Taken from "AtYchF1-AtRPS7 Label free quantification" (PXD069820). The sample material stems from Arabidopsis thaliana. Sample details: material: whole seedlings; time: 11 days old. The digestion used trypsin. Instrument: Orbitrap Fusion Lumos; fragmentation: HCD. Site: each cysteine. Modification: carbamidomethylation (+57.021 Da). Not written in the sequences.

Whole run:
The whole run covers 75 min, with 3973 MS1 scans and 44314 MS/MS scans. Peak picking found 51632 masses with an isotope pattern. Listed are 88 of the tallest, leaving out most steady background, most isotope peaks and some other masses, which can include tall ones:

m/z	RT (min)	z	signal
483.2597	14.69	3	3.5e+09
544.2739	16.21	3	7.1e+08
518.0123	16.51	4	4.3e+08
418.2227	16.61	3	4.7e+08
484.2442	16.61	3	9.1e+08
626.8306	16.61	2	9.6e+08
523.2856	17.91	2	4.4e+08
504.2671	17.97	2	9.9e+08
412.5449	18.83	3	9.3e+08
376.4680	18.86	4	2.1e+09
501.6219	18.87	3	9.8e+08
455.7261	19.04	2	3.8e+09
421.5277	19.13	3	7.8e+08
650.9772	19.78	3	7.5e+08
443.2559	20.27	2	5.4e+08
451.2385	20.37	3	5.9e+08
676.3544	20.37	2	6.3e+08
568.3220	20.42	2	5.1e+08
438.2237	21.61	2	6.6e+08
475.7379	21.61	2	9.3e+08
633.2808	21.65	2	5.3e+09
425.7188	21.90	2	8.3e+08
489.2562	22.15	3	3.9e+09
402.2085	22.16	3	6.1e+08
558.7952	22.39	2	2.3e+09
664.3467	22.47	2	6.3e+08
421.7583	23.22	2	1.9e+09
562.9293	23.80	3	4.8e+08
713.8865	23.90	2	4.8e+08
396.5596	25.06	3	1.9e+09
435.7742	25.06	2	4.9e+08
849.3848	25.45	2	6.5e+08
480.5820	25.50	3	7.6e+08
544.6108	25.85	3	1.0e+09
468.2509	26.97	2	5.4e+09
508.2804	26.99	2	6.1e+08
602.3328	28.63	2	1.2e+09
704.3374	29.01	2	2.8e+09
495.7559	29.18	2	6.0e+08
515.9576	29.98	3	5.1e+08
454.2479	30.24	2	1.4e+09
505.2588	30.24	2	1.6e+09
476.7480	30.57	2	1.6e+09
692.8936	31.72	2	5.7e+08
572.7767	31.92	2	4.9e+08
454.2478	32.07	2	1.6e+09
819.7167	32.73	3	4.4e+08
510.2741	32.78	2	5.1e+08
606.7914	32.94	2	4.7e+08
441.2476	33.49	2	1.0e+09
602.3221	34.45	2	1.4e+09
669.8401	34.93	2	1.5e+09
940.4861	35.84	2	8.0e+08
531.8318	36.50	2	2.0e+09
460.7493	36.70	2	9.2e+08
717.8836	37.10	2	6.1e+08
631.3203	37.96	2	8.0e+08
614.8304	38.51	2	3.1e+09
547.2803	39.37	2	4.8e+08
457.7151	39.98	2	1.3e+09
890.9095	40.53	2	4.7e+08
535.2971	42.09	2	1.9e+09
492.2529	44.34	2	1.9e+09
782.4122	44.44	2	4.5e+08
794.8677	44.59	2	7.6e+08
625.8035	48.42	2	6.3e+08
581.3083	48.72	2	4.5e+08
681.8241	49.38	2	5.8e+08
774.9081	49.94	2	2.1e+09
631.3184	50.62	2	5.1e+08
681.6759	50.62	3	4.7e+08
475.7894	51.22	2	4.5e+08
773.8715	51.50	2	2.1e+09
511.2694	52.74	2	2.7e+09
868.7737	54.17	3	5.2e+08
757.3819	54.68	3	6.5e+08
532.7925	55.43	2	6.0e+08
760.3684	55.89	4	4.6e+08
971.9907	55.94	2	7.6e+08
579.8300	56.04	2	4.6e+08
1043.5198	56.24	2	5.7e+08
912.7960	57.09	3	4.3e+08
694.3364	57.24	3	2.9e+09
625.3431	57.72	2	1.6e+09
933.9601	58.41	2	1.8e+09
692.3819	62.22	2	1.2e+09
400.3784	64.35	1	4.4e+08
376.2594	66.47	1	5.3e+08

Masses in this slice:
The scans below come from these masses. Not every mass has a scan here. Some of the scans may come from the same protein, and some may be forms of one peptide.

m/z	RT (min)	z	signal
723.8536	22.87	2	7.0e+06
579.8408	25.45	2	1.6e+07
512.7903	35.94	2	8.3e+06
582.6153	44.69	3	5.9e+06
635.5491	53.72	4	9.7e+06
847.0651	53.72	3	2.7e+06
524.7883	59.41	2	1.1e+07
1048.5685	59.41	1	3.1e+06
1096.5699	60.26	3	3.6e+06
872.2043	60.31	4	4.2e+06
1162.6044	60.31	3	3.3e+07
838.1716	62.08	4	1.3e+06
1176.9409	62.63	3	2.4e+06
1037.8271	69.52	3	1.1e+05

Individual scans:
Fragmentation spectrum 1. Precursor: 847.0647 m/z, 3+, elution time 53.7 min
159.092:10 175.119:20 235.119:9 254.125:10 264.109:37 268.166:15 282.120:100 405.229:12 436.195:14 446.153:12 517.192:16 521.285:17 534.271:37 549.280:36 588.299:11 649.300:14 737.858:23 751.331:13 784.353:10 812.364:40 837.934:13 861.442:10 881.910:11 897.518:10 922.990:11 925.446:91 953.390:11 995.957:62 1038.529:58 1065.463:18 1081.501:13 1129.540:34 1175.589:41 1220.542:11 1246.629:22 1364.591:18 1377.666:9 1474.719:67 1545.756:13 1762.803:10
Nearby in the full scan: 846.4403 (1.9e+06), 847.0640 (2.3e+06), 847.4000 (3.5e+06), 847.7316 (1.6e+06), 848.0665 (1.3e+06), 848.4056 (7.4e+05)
Peaks accounted for: 175.119 [y1], 405.229 [y3], 534.271 [y4], 649.300 [y5], 812.364 [y6], 925.446 [y7], 1038.529 [y8], 1175.589 [y9], 588.299 [y9(2+)], 1246.629 [y10], 1377.666 [y11], 1474.719 [y12], 737.858 [y12(2+)], 1545.756 [y13], 1762.803 [y15], 881.910 [y15(2+)], 995.957 [y17(2+)], 1129.540 [y20(2+)], 282.120 [b3], 436.195 [b5], 549.280 [b6], 1065.463 [b11], 1364.591 [b14], 751.331 [b15(2+)], 264.109 [b3-H2O], 254.125 [a3], 521.285 [a6], 235.119 [internal HP], 268.166 [internal PGL], 446.153 [internal PMGC], 517.192 [internal PMGCA]
Best candidate: SGHPGLPMGCAPMAHILYDEVMR (prob. 99%)

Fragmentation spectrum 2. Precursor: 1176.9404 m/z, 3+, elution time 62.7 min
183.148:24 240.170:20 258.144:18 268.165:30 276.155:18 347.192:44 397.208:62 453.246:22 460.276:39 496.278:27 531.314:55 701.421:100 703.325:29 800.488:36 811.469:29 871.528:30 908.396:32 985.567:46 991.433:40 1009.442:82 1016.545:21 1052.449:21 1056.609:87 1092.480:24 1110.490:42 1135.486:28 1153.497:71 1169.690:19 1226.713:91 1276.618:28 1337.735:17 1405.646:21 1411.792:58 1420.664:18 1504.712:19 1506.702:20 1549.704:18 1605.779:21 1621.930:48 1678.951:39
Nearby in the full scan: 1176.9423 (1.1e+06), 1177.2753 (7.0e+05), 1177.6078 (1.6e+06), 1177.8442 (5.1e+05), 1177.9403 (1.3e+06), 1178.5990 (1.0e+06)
Peaks accounted for: nothing assigned
Best candidate: no peptide assigned

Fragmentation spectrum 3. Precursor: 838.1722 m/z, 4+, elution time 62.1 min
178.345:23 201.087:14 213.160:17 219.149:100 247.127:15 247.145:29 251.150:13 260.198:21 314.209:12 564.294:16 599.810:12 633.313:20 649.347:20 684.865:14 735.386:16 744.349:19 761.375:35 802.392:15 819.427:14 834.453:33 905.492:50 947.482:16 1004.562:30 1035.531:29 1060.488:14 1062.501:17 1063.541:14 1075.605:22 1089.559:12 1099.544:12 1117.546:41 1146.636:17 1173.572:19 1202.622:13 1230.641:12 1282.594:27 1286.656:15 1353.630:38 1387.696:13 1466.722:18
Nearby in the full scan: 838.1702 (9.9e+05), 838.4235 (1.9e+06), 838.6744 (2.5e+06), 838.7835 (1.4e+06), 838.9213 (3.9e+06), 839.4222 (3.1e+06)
Peaks accounted for: 260.198 [y2], 633.313 [y5], 761.375 [y6], 947.482 [y8], 1062.501 [y9], 1282.594 [y11], 1353.630 [y12], 1466.722 [y13], 802.392 [y14(2+)], 247.145 [b2], 1060.488 [b10], 1173.572 [b11], 1286.656 [b12], 744.349 [y6-NH3], 1202.622 [y21-NH3(2+)], 219.149 [a2], 213.160 [internal VL]
Best candidate: FVLSAGHGCMLLYALLHLAGYDSVQEEDLK (prob. 90%)

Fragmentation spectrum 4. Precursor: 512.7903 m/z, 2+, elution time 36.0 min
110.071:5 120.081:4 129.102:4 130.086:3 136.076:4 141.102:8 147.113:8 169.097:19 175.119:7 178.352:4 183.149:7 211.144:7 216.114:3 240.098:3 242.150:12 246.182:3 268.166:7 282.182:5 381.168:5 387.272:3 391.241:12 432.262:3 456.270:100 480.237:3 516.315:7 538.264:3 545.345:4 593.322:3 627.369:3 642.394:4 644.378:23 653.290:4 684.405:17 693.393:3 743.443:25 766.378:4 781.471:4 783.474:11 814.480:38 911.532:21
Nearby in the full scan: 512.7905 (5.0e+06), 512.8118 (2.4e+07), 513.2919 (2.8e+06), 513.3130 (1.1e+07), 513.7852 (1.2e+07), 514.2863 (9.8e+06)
Peaks accounted for: 147.113 [y1], 246.182 [y2], 432.262 [y3], 545.345 [y4], 781.471 [y6], 391.241 [y6(2+)], 381.168 [b3], 480.237 [b4], 593.322 [b5], 129.102 [y1-H2O], 130.086 [y1-NH3], 216.114 [a2], 110.071 [imm(H)]
Best candidate: GWHVIWVK (prob. 90%)

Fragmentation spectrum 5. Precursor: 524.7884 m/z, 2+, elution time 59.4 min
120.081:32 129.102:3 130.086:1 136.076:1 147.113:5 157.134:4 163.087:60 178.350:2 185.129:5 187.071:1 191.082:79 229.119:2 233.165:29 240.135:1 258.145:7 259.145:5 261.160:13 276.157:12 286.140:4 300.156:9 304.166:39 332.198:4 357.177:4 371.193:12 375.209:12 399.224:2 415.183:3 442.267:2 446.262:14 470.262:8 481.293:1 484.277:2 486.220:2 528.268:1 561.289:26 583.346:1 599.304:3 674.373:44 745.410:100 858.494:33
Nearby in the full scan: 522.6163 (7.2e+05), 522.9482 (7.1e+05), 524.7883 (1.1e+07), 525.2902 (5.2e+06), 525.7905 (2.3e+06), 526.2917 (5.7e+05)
Peaks accounted for: 147.113 [y1], 276.157 [y2], 446.262 [y4], 561.289 [y5], 674.373 [y6], 745.410 [y7], 858.494 [y8], 191.082 [b1], 304.166 [b2], 129.102 [y1-H2O], 130.086 [y1-NH3], 258.145 [y2-H2O], 163.087 [a1], 157.134 [internal LA-CO], 185.129 [internal LA], 187.071 [internal DA], 229.119 [internal ID], 286.140 [internal DAV], 300.156 [internal AID], 371.193 [internal AIDA], 399.224 [internal IDAV], 415.183 [internal DAVE], 120.081 [imm(F)]
Best candidate: [Carbamyl]-FLAIDAVEK (prob. 90%)

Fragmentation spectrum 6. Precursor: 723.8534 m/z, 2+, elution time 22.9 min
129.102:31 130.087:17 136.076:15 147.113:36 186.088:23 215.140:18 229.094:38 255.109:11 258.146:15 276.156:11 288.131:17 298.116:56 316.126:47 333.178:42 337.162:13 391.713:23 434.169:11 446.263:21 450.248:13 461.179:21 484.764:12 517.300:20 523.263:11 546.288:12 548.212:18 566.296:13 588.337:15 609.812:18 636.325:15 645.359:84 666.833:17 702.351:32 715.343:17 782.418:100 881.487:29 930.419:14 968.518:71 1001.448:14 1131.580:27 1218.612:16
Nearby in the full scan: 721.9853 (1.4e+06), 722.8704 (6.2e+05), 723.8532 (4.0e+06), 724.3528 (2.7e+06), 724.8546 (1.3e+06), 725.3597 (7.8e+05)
Peaks accounted for: 147.113 [y1], 276.156 [y2], 333.178 [y3], 446.263 [y4], 517.300 [y5], 588.337 [y6], 645.359 [y7], 782.418 [y8], 391.713 [y8(2+)], 881.487 [y9], 968.518 [y10], 484.764 [y10(2+)], 1131.580 [y11], 566.296 [y11(2+)], 1218.612 [y12], 609.812 [y12(2+)], 666.833 [y13(2+)], 229.094 [b2], 316.126 [b3], 1001.448 [b10], 129.102 [y1-H2O], 130.087 [y1-NH3], 258.146 [y2-H2O], 298.116 [b3-H2O], 461.179 [b4-H2O], 548.212 [b5-H2O], 288.131 [a3], 715.343 [prec-NH3(2+)], 337.162 [internal HGAA], 136.076 [imm(Y)]
Best candidate: [Carbamyl]-ANSYSVHGAALGEK (prob. 90%)

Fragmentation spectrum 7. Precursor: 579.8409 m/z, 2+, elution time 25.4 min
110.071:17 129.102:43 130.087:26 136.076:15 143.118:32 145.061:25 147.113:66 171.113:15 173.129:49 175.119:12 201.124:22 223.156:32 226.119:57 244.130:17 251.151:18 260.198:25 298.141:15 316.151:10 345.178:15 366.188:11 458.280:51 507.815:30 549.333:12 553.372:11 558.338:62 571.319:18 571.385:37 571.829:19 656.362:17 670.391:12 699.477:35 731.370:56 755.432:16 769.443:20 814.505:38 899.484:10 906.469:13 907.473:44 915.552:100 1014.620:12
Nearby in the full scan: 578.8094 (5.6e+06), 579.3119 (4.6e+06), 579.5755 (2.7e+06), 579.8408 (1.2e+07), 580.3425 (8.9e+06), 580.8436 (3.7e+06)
Peaks accounted for: 147.113 [y1], 260.198 [y2], 571.385 [y5], 699.477 [y6], 814.505 [y7], 915.552 [y8], 458.280 [y8(2+)], 1014.620 [y9], 507.815 [y9(2+)], 145.061 [b1], 244.130 [b2], 345.178 [b3], 899.484 [b8], 129.102 [y1-H2O], 130.087 [y1-NH3], 553.372 [y5-H2O], 226.119 [b2-H2O], 173.129 [internal VT-CO], 201.124 [internal VT], 298.141 [internal VTD-H2O], 316.151 [internal VTD]
Best candidate: [Carbamyl]-TVTDKPTLIK (prob. 90%)

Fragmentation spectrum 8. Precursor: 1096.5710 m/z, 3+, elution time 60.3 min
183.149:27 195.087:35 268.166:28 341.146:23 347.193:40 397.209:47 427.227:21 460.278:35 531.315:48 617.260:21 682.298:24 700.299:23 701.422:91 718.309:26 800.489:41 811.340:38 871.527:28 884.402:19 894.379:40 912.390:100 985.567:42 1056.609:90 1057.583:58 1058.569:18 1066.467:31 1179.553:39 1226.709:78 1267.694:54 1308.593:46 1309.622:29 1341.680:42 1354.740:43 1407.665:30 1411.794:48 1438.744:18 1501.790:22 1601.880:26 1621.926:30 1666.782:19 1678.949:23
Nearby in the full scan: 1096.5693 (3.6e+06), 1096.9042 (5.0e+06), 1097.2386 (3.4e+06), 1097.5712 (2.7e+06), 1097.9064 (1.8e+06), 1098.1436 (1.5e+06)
Peaks accounted for: 347.193 [y3], 460.278 [y4], 531.315 [y5], 701.422 [y7], 800.489 [y8], 871.527 [y9], 985.567 [y10], 1056.609 [y11], 1226.709 [y13], 1411.794 [y15], 1621.926 [y17], 1678.949 [y18], 195.087 [b2], 682.298 [b6], 811.340 [b7], 912.390 [b8], 1066.467 [b10], 1179.553 [b11], 1308.593 [b12], 1407.665 [b13], 1666.782 [b16], 894.379 [b8-H2O], 268.166 [internal PGI], 341.146 [internal PEN], 397.209 [internal PGIE], 617.260 [internal PENFE], 718.309 [internal PENFET]
Best candidate: GHPENFETPGIEVTTGPLGQGIANAVGLALAEK (prob. 99%)

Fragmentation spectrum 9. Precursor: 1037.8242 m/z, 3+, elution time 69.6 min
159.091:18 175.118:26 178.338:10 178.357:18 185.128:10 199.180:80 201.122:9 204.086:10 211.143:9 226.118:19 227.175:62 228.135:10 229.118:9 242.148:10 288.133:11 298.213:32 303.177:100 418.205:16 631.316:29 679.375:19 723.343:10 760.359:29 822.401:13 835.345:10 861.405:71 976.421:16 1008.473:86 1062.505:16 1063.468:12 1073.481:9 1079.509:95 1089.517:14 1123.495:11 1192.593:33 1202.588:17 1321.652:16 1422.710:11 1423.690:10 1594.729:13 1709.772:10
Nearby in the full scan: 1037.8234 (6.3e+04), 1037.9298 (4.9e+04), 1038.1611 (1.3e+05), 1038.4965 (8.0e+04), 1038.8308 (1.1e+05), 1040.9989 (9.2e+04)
Peaks accounted for: 175.118 [y1], 303.177 [y2], 418.205 [y3], 631.316 [y5], 760.359 [y6], 861.405 [y7], 1008.473 [y8], 1079.509 [y9], 1192.593 [y10], 1321.652 [y11], 1594.729 [y14], 1709.772 [y15], 227.175 [b2], 298.213 [b3], 1202.588 [b10], 199.180 [a2], 185.128 [internal IA], 201.122 [internal IS], 229.118 [internal ID]
Best candidate: LIAFYDDNHISIDGDTEIAFTENVDQR (prob. 99%)

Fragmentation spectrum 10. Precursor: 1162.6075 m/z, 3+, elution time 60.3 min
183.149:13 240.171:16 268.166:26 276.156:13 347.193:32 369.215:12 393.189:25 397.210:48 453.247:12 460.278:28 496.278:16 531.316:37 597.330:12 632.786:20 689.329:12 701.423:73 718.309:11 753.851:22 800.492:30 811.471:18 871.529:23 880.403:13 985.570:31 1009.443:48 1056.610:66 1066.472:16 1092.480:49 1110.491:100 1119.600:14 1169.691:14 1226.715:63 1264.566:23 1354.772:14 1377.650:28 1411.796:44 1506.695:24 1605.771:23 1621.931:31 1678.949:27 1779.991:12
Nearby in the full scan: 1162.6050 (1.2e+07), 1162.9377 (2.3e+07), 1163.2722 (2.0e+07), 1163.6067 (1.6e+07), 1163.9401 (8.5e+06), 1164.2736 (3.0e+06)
Compared with scan 8, the neutral mass is about 198.11 Da heavier. Shared peaks include that scan's y8, y9, y10, y11, y13, y15, y17 and y18. Moved by the same mass: that scan's b2 to 393.189 (b4 here), b6 to 880.403 (b8 here), b7 to 1009.443 (b9 here), b8 to 1110.491 (b10 here), b10 to 1264.566 (b12 here).
Peaks accounted for: 276.156 [y2], 347.193 [y3], 460.278 [y4], 531.316 [y5], 701.423 [y7], 800.492 [y8], 871.529 [y9], 985.570 [y10], 1056.610 [y11], 1169.691 [y12], 1226.715 [y13], 1354.772 [y14], 1411.796 [y15], 1621.931 [y17], 811.471 [y17(2+)], 1678.949 [y18], 1779.991 [y19], 393.189 [b4], 880.403 [b8], 1009.443 [b9], 1110.491 [b10], 1264.566 [b12], 632.786 [b12(2+)], 1377.650 [b13], 689.329 [b13(2+)], 1506.695 [b14], 753.851 [b14(2+)], 1605.771 [b15], 1092.480 [b10-H2O], 268.166 [internal PGI], 369.215 [internal TPGI], 397.210 [internal PGIE], 453.247 [internal PLGQG], 496.278 [internal PGIEV], 597.330 [internal PGIEVT], 718.309 [internal PENFET]
Best candidate: TPGHPENFETPGIEVTTGPLGQGIANAVGLALAEK (prob. 99%)

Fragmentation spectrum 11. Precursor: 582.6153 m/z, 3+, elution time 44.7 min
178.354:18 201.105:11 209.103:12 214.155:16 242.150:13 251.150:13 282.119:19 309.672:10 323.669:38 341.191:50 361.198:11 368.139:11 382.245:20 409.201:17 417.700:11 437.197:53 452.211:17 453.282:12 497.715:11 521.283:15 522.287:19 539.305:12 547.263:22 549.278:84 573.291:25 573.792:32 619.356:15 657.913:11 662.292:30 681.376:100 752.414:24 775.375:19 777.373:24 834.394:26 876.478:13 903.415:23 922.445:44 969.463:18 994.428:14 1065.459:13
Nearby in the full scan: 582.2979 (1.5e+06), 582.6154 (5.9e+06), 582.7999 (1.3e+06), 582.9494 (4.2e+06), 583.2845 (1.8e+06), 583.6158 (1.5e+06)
Compared with scan 1, this peptide measures about 793.35 Da lighter. The peaks in common include that scan's b3, b6 and b11. Moved by the same mass, divided by the ion's charge: scan 1's y9 to 382.245 (y3 here), y10 to 453.282 (y4 here), y12 to 681.376 (y6 here), y12(2+) to 341.191 (y6(2+) here), y13 to 752.414 (y7 here).
Peaks accounted for: 382.245 [y3], 453.282 [y4], 681.376 [y6], 341.191 [y6(2+)], 752.414 [y7], 969.463 [y9], 282.119 [b3], 549.278 [b6], 323.669 [b7(2+)], 777.373 [b8], 834.394 [b9], 417.700 [b9(2+)], 994.428 [b10], 497.715 [b10(2+)], 1065.459 [b11], 521.283 [a6], 209.103 [internal AH], 251.150 [internal HI], 437.197 [internal PMAH]
Best candidate: SGHPGLPMGCAPMAHIL (prob. 99%)

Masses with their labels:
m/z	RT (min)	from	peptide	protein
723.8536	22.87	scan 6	[Carbamyl]-ANSYSVHGAALGEK	TKL-1 (or a close relative)
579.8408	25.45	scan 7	[Carbamyl]-TVTDKPTLIK	TKL-1
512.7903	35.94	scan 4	GWHVIWVK	TKL-1 (or a close relative)
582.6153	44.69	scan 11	SGHPGLPMGCAPMAHIL	TKL-1
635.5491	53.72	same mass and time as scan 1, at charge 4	SGHPGLPMGCAPMAHILYDEVMR	TKL-1
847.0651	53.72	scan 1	SGHPGLPMGCAPMAHILYDEVMR	TKL-1
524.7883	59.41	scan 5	[Carbamyl]-FLAIDAVEK	TKL-1 (or a close relative)
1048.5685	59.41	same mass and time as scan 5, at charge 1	[Carbamyl]-FLAIDAVEK	TKL-1 (or a close relative)
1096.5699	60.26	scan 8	GHPENFETPGIEVTTGPLGQGIANAVGLALAEK	TKL-1
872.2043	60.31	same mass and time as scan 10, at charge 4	TPGHPENFETPGIEVTTGPLGQGIANAVGLALAEK	TKL-1
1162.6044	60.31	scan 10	TPGHPENFETPGIEVTTGPLGQGIANAVGLALAEK	TKL-1
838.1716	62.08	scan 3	FVLSAGHGCMLLYALLHLAGYDSVQEEDLK	TKL-1
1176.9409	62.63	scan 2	no label	-
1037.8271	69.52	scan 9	LIAFYDDNHISIDGDTEIAFTENVDQR	TKL-1

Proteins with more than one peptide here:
- Scans 1, 3, 4, 5, 6, 7, 8, 9, 10 and 11: 10 peptides of Transketolase-1, chloroplastic (TKL-1, Q8RWV0). These scans cover residues 90-98, 101-123, 137-166, 175-209, 256-282, 287-294, 312-321 and 334-347 of its 741 residues. 3 of the peptides could also come from a close relative.